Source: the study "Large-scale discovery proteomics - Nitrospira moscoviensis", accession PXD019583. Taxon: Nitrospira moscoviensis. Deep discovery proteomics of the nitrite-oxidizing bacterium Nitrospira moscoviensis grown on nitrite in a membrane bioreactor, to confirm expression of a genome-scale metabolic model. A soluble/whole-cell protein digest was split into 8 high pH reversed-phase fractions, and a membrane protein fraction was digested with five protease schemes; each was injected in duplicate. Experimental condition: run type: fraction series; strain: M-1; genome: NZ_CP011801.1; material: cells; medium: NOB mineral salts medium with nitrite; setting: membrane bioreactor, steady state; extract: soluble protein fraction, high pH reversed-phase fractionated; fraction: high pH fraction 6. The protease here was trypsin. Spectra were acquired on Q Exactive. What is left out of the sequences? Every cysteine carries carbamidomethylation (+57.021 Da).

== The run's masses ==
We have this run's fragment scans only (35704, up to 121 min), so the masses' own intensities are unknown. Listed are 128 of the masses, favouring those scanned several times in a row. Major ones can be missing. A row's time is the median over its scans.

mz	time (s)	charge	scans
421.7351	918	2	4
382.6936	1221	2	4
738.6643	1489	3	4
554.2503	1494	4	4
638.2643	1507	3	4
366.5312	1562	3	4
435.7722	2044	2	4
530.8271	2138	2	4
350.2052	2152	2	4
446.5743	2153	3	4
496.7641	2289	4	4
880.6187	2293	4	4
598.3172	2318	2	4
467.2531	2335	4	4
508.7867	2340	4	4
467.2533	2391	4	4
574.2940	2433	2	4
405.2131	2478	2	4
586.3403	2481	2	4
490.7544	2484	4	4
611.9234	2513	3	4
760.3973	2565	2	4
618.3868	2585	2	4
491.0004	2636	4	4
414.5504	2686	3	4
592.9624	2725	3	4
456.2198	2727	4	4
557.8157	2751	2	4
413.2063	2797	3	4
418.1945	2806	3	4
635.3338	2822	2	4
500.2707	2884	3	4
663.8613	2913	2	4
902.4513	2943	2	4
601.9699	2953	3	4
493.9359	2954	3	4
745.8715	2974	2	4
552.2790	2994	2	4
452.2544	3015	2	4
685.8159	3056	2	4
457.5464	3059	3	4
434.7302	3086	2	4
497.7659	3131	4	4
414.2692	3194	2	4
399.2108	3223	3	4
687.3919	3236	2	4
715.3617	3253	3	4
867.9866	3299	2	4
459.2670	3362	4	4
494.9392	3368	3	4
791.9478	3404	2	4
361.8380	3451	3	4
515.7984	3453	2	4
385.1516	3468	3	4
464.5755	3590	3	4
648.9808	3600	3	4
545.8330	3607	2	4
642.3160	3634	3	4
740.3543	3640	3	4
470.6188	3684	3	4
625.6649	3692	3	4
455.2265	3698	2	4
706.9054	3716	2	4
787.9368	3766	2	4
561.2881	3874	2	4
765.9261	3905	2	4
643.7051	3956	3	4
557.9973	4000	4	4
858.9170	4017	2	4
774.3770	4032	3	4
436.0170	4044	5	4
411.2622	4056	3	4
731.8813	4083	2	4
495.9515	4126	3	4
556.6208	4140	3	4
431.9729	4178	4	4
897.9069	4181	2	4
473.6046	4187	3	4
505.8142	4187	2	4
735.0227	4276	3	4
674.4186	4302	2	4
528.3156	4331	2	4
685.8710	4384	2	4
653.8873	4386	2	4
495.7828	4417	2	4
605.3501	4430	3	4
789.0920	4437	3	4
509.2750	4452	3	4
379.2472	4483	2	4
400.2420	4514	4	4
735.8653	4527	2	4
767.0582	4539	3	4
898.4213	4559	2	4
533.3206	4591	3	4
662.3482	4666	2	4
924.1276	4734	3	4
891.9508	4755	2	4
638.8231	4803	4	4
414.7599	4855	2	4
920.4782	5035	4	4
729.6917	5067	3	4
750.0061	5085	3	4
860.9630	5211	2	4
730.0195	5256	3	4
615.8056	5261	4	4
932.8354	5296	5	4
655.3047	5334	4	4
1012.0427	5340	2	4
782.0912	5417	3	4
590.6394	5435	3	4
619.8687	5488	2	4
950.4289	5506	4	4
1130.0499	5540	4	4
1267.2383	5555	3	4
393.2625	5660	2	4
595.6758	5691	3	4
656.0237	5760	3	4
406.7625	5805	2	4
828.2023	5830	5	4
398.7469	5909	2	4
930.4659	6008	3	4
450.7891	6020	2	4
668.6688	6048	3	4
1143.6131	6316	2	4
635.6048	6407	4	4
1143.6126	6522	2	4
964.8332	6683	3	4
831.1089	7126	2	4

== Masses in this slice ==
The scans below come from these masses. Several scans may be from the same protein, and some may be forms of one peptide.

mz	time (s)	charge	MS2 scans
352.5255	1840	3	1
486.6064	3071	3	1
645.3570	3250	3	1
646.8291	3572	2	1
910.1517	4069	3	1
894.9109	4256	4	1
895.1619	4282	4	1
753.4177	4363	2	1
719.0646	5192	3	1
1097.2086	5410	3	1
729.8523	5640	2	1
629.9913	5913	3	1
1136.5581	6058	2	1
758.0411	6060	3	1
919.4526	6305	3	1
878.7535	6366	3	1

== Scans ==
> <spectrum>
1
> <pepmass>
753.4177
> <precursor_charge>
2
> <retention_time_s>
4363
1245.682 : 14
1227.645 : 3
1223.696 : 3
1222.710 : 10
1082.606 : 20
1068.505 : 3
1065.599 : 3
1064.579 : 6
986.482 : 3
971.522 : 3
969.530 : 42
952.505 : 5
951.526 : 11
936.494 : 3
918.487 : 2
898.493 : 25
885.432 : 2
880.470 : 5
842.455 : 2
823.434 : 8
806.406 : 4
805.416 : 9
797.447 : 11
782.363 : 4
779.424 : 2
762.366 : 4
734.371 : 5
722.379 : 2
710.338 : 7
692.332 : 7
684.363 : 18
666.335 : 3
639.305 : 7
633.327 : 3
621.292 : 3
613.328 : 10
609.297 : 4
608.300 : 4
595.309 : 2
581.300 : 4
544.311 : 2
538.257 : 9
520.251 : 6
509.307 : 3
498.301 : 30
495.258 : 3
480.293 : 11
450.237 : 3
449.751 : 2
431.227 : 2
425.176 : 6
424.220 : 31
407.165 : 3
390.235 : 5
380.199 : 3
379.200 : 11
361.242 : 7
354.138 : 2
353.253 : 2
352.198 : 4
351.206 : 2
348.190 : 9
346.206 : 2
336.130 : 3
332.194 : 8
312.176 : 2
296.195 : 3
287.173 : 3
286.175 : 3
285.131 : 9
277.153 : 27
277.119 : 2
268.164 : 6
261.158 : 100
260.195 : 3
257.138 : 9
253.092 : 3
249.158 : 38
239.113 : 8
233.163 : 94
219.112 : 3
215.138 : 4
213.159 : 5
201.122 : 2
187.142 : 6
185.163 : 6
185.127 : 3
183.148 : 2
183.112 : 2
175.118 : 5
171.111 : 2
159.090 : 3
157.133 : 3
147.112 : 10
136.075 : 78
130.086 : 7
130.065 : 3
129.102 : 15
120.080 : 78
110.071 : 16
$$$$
Peak assignments:
147.11 y1 +K
260.20 y2 +I
361.24 y3 +T
498.30 y4 +H
613.33 y5 +D
684.36 y6 +A
797.45 y7 +L
898.49 y8 +T
449.75 y8(2+)
969.53 y9 +A
1082.61 y10 +L
1245.68 y11 +Y
261.16 b2 +FL
424.22 b3 +Y
129.10 y1-H2O
130.09 y1-NH3
480.29 y4-H2O
951.53 y9-H2O
952.51 y9-NH3
233.16 a2
157.13 internal LA-CO
185.13 internal LA
187.14 internal TL-CO
215.14 internal TL
239.11 internal HT
249.16 internal LY-CO
253.09 internal DH
268.16 internal LAT-H2O
277.15 internal LY
286.18 internal LAT
336.13 internal DHT-H2O
348.19 internal YLA
352.20 internal HTI
354.14 internal DHT
390.24 internal LYL
425.18 internal ADHT
110.07 immonium H
120.08 immonium F
136.08 immonium Y
Suggested sequence: FLYLATLADHTIK (0.99)
Source protein: Gamma-glutamylcyclotransferase (NITMOv2_1740, A0A0K2GB37)

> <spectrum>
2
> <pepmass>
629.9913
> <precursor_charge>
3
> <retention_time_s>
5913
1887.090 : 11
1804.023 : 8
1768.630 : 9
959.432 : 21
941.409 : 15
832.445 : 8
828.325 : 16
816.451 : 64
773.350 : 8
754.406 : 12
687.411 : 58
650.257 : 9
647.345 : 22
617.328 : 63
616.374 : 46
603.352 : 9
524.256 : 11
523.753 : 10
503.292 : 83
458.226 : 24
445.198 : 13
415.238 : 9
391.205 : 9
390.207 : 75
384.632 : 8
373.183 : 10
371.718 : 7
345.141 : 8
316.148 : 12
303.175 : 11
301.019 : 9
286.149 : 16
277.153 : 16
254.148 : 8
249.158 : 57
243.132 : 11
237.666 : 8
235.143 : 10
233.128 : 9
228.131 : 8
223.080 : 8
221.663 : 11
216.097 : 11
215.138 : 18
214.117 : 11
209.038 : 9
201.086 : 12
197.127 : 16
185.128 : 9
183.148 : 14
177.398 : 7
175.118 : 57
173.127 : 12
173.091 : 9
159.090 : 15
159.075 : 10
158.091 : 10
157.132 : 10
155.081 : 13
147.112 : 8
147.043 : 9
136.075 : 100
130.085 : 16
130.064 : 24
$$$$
Peak assignments:
175.12 y1 +R
303.18 y2 +Q
390.21 y3 +S
503.29 y4 +L
616.37 y5 +L
687.41 y6 +A
816.45 y7 +E
215.14 b2 +IT
458.23 b4 +DQ
959.43 b9
158.09 y1-NH3
286.15 y2-NH3
373.18 y3-NH3
197.13 b2-H2O
941.41 b9-H2O
157.13 internal AI-CO
173.09 internal EA-CO
185.13 internal AI
201.09 internal EA
216.10 internal SQ
243.13 internal IE
316.15 internal LSD
345.14 internal TDQ
Suggested sequence: ITDQLSDDAIEALLSQR (0.99)
Source protein: Cysteine--tRNA ligase (cysS, A0A0K2GIP6)

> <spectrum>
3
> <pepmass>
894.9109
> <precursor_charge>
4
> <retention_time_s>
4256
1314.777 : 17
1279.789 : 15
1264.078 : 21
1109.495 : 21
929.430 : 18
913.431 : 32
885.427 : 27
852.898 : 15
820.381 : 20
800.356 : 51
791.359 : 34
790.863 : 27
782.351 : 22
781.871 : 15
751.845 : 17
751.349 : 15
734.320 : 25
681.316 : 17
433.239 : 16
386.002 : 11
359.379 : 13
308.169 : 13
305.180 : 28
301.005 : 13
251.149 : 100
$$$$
Peak assignments:
305.18 y3 +TGK
433.24 y5 +GA
751.35 y14(2+)
251.15 b2 +HL
308.17 b3 +G
800.36 b7
913.43 b8 +I
734.32 b14(2+)
790.86 b15(2+) +L
782.35 b7-H2O
781.87 b15-H2O(2+)
751.85 y14(2+) isotope
791.36 b15(2+) isotope
Suggested sequence: HLGETFDIHGGGMDLIFPHHENEIAQSCGATGK picked at isotope +1 (0.65); alternatively HLGETFDIHGGGMDLIFPHHEN[Deamidated]EIAQSCGATGK (0.20)
Either deamidation, or the instrument picked a heavier isotope.
Source protein: Cysteine--tRNA ligase (cysS, A0A0K2GIP6), if the peptide is right

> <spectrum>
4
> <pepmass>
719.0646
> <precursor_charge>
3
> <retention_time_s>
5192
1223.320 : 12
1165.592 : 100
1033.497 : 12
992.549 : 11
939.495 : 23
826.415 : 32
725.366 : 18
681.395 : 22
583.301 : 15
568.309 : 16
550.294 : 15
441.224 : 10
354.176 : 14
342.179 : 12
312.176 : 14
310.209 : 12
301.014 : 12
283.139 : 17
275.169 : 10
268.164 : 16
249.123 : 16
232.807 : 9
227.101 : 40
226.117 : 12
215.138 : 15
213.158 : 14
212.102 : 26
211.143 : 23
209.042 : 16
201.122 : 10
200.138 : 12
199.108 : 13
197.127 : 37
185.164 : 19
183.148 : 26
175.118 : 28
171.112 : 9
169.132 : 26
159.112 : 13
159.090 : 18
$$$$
Peak assignments:
175.12 y1 +R
312.18 y2 +H
441.22 y3 +E
725.37 y6 +GNI
826.42 y7 +T
939.50 y8 +I
1165.59 y10 +PE
583.30 y10(2+)
212.10 b2 +NP
283.14 b3 +A
354.18 b4 +A
568.31 b6 +TL
681.40 b7 +I
550.29 b6-H2O
169.13 internal PV-CO
183.15 internal IP-CO
185.16 internal VI-CO
197.13 internal PV
199.11 internal PE-CO
211.14 internal IP
213.16 internal VI
215.14 internal TL
227.10 internal PE
310.21 internal IPV
Suggested sequence: NPAATLIPVIPEITGNIEHR (0.99)
Source protein: Glutamate 5-kinase (proB, A0A0K2G8X7)

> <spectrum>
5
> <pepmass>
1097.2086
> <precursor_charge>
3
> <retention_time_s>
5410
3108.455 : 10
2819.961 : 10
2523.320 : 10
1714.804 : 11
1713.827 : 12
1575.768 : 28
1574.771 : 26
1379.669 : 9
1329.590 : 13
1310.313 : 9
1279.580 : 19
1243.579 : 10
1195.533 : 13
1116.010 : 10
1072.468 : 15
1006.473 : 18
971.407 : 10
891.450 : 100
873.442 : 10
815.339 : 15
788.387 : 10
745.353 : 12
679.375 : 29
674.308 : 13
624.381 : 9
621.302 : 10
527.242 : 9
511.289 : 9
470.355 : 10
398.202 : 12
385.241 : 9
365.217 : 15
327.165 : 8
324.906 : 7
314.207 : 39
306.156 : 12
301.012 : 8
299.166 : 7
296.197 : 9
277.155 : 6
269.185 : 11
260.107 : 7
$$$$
Peak assignments:
365.22 y3 +FAK
679.38 y6 +GKE
891.45 y8 +PD
1006.47 y9 +D
1279.58 y11 +CL
1574.77 y14 +PVV
1116.01 y20(2+)
314.21 b3 +SLL
385.24 b4 +A
1713.83 b18
873.44 y8-H2O
296.20 b3-H2O
511.29 b6-H2O
398.20 internal PDGK
527.24 internal PDGKE
674.31 internal PDGKEF
1575.77 y14 isotope
Suggested sequence: SLLASGITGVTGHFEAGDPVVCLDPDGKEFAK picked at isotope +2 (0.90)
Source protein: Glutamate 5-kinase (proB, A0A0K2G8X7)

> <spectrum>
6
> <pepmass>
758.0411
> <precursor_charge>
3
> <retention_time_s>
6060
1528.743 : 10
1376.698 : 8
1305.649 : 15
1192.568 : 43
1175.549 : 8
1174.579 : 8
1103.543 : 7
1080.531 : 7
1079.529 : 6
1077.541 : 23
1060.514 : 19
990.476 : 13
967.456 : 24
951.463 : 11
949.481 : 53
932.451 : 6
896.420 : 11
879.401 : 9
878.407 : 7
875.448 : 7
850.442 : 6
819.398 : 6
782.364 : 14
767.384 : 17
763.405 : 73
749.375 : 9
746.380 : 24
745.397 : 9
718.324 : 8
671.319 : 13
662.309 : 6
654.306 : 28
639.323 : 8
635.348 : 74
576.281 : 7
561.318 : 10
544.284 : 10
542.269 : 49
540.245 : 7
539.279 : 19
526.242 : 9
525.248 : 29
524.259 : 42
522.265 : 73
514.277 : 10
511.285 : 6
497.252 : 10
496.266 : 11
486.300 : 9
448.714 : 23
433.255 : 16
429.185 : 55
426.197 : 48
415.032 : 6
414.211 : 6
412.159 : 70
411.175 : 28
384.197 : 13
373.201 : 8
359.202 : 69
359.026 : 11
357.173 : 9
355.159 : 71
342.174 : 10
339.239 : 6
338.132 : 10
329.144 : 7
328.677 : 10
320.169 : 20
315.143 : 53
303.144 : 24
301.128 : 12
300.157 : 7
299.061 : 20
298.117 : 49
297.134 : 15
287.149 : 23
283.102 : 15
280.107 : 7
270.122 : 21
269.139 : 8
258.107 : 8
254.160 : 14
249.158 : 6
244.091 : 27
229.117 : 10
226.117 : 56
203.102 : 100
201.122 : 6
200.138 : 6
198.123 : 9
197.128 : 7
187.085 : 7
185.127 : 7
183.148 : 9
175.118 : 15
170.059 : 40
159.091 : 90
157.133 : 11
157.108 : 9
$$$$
Peak assignments:
203.10 y2 +PS
359.20 y3 +R
522.27 y4 +Y
635.35 y5 +L
763.41 y6 +Q
949.48 y7 +W
1077.54 y8 +Q
539.28 y8(2+)
1192.57 y9 +D
1305.65 y10 +I
1376.70 y11 +A
315.14 b2 +QW
429.19 b3 +N
542.27 b4 +L
639.32 b5 +P
767.38 b6 +Q
896.42 b7 +E
967.46 b8 +A
1080.53 b9 +I
342.17 y3-NH3
745.40 y6-H2O
746.38 y6-NH3
373.20 y6-H2O(2+)
932.45 y7-NH3
1060.51 y8-NH3
1175.55 y9-NH3
297.13 b2-H2O
298.12 b2-NH3
411.18 b3-H2O
412.16 b3-NH3
524.26 b4-H2O
525.25 b4-NH3
749.38 b6-H2O
878.41 b7-H2O
879.40 b7-NH3
287.15 a2
514.28 a4
157.13 internal AI-CO
185.13 internal AI
198.12 internal PQ-CO
201.12 internal ID-CO
226.12 internal PQ
229.12 internal ID
244.09 internal DQ
254.16 internal RP
258.11 internal QE
301.13 internal WN
320.17 internal YR
329.14 internal QEA
355.16 internal PQE
357.17 internal IDQ
414.21 internal WNL
426.20 internal PQEA
433.26 internal LYR
654.31 internal PQEAID
159.09 immonium W
Suggested sequence: QWNLPQEAIDQWQLYRPS (0.99)
Source protein: Gamma-glutamylcyclotransferase (NITMOv2_1740, A0A0K2GB37)

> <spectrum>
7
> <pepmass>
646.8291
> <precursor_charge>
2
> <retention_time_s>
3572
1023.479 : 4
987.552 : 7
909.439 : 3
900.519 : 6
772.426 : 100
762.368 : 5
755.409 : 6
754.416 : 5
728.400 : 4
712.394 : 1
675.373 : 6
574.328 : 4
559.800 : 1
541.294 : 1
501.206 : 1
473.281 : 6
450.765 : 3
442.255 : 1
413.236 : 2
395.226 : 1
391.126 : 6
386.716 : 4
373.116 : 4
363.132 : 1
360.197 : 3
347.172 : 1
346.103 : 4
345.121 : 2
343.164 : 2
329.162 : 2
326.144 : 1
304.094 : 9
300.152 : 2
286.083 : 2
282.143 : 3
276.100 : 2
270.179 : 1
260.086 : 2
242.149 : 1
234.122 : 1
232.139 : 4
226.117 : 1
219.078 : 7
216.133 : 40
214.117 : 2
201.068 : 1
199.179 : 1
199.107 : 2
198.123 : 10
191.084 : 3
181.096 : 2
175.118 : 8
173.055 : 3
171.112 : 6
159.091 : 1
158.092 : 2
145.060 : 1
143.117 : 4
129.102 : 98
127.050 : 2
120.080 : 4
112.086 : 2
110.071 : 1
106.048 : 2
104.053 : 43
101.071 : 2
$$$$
Peak assignments:
175.12 y1 +R
473.28 y4 +ALN
762.37 y7 +SSD
909.44 y8 +F
1023.48 y9 +N
171.11 b2 +GL
270.18 b3 +V
158.09 y1-NH3
143.12 a2
112.09 immonium R-NH3
120.08 immonium F
Suggested sequence: GLVNFSSDALNR (0.90)
Source protein: Glutamate 5-kinase (proB, A0A0K2G8X7)

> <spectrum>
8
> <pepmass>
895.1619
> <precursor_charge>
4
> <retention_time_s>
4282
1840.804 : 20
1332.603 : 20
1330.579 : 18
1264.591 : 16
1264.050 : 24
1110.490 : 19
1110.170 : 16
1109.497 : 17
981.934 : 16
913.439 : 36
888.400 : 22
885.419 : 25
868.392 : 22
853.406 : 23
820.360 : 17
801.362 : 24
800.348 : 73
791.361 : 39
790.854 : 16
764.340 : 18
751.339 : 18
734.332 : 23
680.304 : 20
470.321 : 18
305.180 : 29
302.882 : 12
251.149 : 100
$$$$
Peak assignments:
305.18 y3 +TGK
680.30 y7
751.34 y14(2+)
868.39 y16(2+) +PH
888.40 y25(3+)
251.15 b2 +HL
800.35 b7
913.44 b8 +I
734.33 b14(2+)
790.85 b15(2+) +L
791.36 b15(2+) isotope
Suggested sequence: HLGETFDIHGGGMDLIFPHHENEIAQSCGATGK picked at isotope +2 (0.85)
Source protein: Cysteine--tRNA ligase (cysS, A0A0K2GIP6)

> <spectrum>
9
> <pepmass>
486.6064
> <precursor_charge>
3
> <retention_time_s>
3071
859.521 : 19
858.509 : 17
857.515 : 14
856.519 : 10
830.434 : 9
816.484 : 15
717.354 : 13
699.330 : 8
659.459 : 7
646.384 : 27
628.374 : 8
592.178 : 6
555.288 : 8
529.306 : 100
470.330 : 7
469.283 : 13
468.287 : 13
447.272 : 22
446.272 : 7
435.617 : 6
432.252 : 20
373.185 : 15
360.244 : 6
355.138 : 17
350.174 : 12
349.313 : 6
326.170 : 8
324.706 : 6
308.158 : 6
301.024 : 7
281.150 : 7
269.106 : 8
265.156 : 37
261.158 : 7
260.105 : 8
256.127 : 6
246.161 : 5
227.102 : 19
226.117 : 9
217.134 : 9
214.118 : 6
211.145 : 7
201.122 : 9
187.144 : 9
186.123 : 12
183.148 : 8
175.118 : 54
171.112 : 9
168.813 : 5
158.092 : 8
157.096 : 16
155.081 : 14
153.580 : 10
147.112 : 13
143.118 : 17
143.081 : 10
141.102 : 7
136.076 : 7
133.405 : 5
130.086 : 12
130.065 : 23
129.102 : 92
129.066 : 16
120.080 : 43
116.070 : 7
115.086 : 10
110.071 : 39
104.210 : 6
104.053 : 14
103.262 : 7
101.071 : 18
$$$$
Peak assignments:
175.12 y1 +R
432.25 y4 +GTV
529.31 y5 +P
265.16 y5(2+)
628.37 y6 +V
717.35 b6
830.43 b7 +L
158.09 y1-NH3
350.17 b6-H2O(2+)
256.13 internal PGT
373.19 internal PFQ
101.07 immonium Q
120.08 immonium F
Suggested sequence: KEPFQSLVPGTVR (0.90)
Source protein: Cysteine--tRNA ligase (cysS, A0A0K2GIP6)

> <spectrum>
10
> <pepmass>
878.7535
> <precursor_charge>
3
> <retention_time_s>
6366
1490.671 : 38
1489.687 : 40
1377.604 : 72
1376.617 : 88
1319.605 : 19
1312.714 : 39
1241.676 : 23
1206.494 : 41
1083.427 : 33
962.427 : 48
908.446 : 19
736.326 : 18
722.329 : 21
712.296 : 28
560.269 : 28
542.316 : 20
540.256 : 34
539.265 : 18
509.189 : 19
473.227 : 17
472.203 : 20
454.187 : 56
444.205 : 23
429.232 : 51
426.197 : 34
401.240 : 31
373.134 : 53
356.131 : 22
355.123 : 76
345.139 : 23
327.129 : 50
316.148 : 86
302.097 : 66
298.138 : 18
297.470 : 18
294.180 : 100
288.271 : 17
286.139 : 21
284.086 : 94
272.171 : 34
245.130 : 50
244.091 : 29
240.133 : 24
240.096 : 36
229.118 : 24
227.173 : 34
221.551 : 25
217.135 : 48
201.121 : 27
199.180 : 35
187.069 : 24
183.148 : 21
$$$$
Peak assignments: none
Suggested sequence: unidentified

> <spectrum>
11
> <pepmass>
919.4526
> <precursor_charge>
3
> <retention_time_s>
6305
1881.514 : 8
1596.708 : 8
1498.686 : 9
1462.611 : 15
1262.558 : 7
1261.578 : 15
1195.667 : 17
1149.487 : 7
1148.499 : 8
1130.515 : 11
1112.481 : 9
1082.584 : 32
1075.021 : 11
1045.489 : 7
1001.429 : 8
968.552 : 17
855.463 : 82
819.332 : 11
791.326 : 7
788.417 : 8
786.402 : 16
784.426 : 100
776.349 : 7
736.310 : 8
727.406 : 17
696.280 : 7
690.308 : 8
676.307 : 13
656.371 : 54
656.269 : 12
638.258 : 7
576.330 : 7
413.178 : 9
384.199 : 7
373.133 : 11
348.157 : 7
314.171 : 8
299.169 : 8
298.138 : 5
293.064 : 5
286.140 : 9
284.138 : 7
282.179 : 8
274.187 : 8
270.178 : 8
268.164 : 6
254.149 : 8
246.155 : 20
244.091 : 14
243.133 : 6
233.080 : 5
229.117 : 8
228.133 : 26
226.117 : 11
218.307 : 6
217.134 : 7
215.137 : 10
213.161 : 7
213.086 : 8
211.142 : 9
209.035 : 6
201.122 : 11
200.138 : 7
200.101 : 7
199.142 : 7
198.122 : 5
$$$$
Peak assignments:
246.16 y2 +AR
656.37 y6
727.41 y7 +A
784.43 y8 +G
855.46 y9 +A
968.55 y10 +L
1082.58 y11 +N
1195.67 y12 +I
244.09 b3 +DAG
656.27 b6 +PWE
819.33 b7 +Y
1148.50 b10 +SLE
1462.61 b14
384.20 y8-NH3(2+)
638.26 b6-H2O
1001.43 b9-H2O
200.10 internal AGA
200.14 internal IN-CO
201.12 internal SL
211.14 internal PI
213.16 internal VI
215.14 internal LE-CO
226.12 internal AGP
228.13 internal IN
243.13 internal LE
282.18 internal API
284.14 internal PW
286.14 internal DAV
299.17 internal NLA
314.17 internal IAE
373.13 internal EGAD
413.18 internal PWE
Suggested sequence: DAGPWEYSLEGADAVINLAGAPIAEAR (0.99)
Source protein: Epimerase family protein YfcH (NITMOv2_0139, A0A0K2G6U5)

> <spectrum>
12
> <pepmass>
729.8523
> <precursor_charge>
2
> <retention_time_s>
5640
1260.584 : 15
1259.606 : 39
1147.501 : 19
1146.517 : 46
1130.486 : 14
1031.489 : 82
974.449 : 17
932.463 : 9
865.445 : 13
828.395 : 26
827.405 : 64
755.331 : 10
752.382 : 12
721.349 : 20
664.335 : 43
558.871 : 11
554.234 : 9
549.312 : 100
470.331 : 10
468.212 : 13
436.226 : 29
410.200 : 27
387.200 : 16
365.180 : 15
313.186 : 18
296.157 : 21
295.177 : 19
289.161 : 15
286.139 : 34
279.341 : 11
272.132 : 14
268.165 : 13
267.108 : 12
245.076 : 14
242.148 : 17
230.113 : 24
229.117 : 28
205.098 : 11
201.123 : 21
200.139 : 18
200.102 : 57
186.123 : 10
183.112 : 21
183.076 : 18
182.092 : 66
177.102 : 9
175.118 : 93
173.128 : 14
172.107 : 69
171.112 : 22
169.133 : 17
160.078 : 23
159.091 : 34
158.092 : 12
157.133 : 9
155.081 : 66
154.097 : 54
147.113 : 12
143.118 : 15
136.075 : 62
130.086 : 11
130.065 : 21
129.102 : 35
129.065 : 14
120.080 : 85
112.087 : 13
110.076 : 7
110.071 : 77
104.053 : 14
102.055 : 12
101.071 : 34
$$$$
Peak assignments:
175.12 y1 +R
289.16 y2 +N
436.23 y3 +F
549.31 y4 +L
664.34 y5 +D
827.41 y6 +Y
1031.49 y8 +GF
1146.52 y9 +D
1259.61 y10 +L
200.10 b2 +QA
313.19 b3 +L
158.09 y1-NH3
272.13 y2-NH3
182.09 b2-H2O
183.08 b2-NH3
295.18 b3-H2O
296.16 b3-NH3
410.20 b4-H2O
101.07 a1
172.11 a2
177.10 internal GF-CO
201.12 internal LD-CO
205.10 internal GF
229.12 internal LD
286.14 internal LDG
112.09 immonium R-NH3
120.08 immonium F
136.08 immonium Y
Suggested sequence: QALDGFYDLFNR (0.99)
Source protein: Cysteine--tRNA ligase (cysS, A0A0K2GIP6)

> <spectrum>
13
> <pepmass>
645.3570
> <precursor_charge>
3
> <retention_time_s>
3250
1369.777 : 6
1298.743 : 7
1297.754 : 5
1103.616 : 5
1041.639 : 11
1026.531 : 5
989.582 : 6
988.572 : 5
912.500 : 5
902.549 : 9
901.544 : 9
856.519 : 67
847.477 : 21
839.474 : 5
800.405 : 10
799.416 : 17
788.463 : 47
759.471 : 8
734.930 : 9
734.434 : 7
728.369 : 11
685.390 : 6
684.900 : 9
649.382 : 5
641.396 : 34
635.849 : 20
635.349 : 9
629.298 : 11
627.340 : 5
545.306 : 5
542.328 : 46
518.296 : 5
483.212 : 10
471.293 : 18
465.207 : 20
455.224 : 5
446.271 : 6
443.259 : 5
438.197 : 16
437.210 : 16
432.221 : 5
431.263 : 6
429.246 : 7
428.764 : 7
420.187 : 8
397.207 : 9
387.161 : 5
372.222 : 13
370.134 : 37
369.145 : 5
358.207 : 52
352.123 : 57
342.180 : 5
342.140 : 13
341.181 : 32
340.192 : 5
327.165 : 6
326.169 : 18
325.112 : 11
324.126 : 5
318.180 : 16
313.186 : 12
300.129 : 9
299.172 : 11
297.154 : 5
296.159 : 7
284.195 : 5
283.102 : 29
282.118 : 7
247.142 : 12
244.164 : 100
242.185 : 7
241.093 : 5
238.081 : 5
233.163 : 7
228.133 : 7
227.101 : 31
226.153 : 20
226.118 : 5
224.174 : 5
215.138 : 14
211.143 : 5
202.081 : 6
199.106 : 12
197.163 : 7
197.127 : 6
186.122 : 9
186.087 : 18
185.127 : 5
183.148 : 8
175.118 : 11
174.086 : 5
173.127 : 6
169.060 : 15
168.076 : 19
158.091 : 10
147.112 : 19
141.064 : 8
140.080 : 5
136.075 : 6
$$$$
Peak assignments: none
Suggested sequence: no reliable match
Seems to contain ions of: QGNSLFVAINPK, 2+, precursor 644.35. Ions: y1 147.11, b2 186.09, y2 244.16, b3 300.13, y3 358.21, b4 387.16, y4 471.29, y5 542.33, y6 641.40, y7 788.46

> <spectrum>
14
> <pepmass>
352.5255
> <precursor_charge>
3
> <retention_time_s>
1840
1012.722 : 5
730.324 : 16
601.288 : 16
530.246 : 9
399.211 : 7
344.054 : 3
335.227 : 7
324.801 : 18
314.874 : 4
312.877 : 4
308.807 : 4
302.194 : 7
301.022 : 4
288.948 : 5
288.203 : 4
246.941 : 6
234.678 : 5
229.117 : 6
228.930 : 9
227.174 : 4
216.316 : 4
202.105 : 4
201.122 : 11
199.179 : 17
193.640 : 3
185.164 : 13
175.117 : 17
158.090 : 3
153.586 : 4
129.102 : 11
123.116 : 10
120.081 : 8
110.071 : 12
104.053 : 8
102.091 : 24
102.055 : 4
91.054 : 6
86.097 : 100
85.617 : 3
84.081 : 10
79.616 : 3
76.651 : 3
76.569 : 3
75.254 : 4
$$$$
Peak assignments:
175.12 y1 +R
399.21 y3 +SH
530.25 y4 +M
601.29 y5 +A
730.32 y6 +E
227.17 b2 +LL
158.09 y1-NH3
199.18 a2
201.12 internal VE-CO
229.12 internal VE
86.10 immonium L/I
102.06 immonium E
104.05 immonium M
110.07 immonium H
Suggested sequence: LLVEAMSHR (0.99)
Source protein: Epimerase family protein YfcH (NITMOv2_0139, A0A0K2G6U5)

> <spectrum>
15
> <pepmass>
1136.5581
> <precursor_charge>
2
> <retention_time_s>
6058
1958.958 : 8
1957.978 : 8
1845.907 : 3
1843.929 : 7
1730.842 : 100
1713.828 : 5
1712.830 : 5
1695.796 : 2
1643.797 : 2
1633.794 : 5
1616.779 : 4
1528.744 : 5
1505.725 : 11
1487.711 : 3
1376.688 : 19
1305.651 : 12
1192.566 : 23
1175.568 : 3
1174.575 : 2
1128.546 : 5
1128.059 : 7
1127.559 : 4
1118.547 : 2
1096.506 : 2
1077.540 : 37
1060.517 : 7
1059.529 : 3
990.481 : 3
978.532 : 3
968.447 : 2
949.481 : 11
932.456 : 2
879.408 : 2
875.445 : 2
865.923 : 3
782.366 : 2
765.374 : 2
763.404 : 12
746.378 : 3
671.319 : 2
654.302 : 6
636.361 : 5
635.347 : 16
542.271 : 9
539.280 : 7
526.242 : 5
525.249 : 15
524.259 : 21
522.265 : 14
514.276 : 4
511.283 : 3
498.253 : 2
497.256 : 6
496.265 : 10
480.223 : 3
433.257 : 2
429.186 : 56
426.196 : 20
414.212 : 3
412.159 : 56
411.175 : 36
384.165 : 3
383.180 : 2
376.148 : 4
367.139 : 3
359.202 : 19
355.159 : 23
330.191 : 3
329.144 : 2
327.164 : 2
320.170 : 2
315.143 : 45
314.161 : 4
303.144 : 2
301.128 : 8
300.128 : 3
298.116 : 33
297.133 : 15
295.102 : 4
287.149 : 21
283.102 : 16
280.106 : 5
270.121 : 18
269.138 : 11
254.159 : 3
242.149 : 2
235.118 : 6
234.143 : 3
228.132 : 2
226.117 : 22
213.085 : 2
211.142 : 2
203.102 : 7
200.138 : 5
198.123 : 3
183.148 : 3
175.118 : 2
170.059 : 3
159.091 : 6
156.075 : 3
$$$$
Same neutral mass as scan 6, in a different charge state and at about the same time. Shared peaks include that scan's y4, y5, y6, y7, y8, y9, y10 and y11.
Peak assignments:
203.10 y2 +PS
359.20 y3 +R
522.27 y4 +Y
635.35 y5 +L
763.40 y6 +Q
949.48 y7 +W
1077.54 y8 +Q
1192.57 y9 +D
1305.65 y10 +I
1376.69 y11 +A
1505.73 y12 +E
1633.79 y13 +Q
1730.84 y14 +P
865.92 y14(2+)
1843.93 y15 +L
1957.98 y16 +N
315.14 b2 +QW
429.19 b3 +N
542.27 b4 +L
746.38 y6-NH3
932.46 y7-NH3
1059.53 y8-H2O
1060.52 y8-NH3
1487.71 y12-H2O
1712.83 y14-H2O
1713.83 y14-NH3
297.13 b2-H2O
298.12 b2-NH3
411.18 b3-H2O
412.16 b3-NH3
524.26 b4-H2O
525.25 b4-NH3
287.15 a2
514.28 a4
1127.56 p-H2O(2+)
183.15 internal LP-CO
198.12 internal PQ-CO
200.14 internal NL-CO
211.14 internal LP
226.12 internal PQ
228.13 internal NL
242.15 internal QL
254.16 internal RP
301.13 internal WN
320.17 internal YR
329.14 internal QEA
355.16 internal PQE
414.21 internal WNL
426.20 internal PQEA
539.28 internal PQEAI
654.30 internal PQEAID
159.09 immonium W
1128.06 p-H2O(2+) isotope
Suggested sequence: QWNLPQEAIDQWQLYRPS (0.99)
Source protein: Gamma-glutamylcyclotransferase (NITMOv2_1740, A0A0K2GB37)

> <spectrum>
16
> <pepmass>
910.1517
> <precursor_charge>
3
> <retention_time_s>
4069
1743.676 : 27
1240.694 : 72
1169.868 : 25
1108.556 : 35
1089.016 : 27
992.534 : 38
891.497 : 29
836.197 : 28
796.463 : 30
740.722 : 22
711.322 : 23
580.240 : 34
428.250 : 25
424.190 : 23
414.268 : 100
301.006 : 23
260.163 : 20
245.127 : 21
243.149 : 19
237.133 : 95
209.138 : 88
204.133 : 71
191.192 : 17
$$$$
Peak assignments:
204.13 y2 +GK
414.27 y4 +PI
992.53 y10
237.13 b2 +HV
209.14 a2
428.25 internal VQVT
Suggested sequence: HVQVTVVTESGEKELVTTYAAAPIGK picked at isotope +1 (0.60)
Source protein: Gamma-glutamylcyclotransferase (NITMOv2_1740, A0A0K2GB37), if the peptide is right

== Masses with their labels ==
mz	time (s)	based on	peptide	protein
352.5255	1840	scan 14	LLVEAMSHR	Epimerase family protein YfcH (A0A0K2G6U5)
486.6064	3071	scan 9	KEPFQSLVPGTVR	cysS
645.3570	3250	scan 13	not assigned	-
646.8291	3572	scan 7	GLVNFSSDALNR	proB
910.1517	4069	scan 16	HVQVTVVTESGEKELVTTYAAAPIGK picked at isotope +1 (uncertain)	Gamma-glutamylcyclotransferase (A0A0K2GB37), if the peptide is right
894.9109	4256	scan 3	HLGETFDIHGGGMDLIFPHHENEIAQSCGATGK picked at isotope +1 (uncertain)	cysS, if the peptide is right
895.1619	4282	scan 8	HLGETFDIHGGGMDLIFPHHENEIAQSCGATGK picked at isotope +2	cysS
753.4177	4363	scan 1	FLYLATLADHTIK	Gamma-glutamylcyclotransferase (A0A0K2GB37)
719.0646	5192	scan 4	NPAATLIPVIPEITGNIEHR	proB
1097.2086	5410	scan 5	SLLASGITGVTGHFEAGDPVVCLDPDGKEFAK picked at isotope +2	proB
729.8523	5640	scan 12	QALDGFYDLFNR	cysS
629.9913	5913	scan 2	ITDQLSDDAIEALLSQR	cysS
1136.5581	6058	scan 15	QWNLPQEAIDQWQLYRPS	Gamma-glutamylcyclotransferase (A0A0K2GB37)
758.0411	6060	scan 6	QWNLPQEAIDQWQLYRPS	Gamma-glutamylcyclotransferase (A0A0K2GB37)
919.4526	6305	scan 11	DAGPWEYSLEGADAVINLAGAPIAEAR	Epimerase family protein YfcH (A0A0K2G6U5)
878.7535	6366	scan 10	not assigned	-

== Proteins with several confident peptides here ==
- Scans 1, 6 and 15: 2 peptides of Gamma-glutamylcyclotransferase (NITMOv2_1740, A0A0K2GB37). These scans cover residues 24-36 and 130-147 of its 147 residues. Scan 16 may belong here too.
- Scans 2, 8, 9 and 12: 4 peptides of Cysteine--tRNA ligase (cysS, A0A0K2GIP6). These scans cover residues 12-24, 215-247, 319-330 and 437-453 of its 491 residues. Scan 3 may belong here too.
- Scans 4, 5 and 7: 3 peptides of Glutamate 5-kinase (proB, A0A0K2G8X7). These scans cover residues 187-206 and 300-343 of its 373 residues.
- Scans 11 and 14: 2 peptides of Epimerase family protein YfcH (NITMOv2_0139, A0A0K2G6U5). These scans cover residues 54-80 and 99-107 of its 309 residues.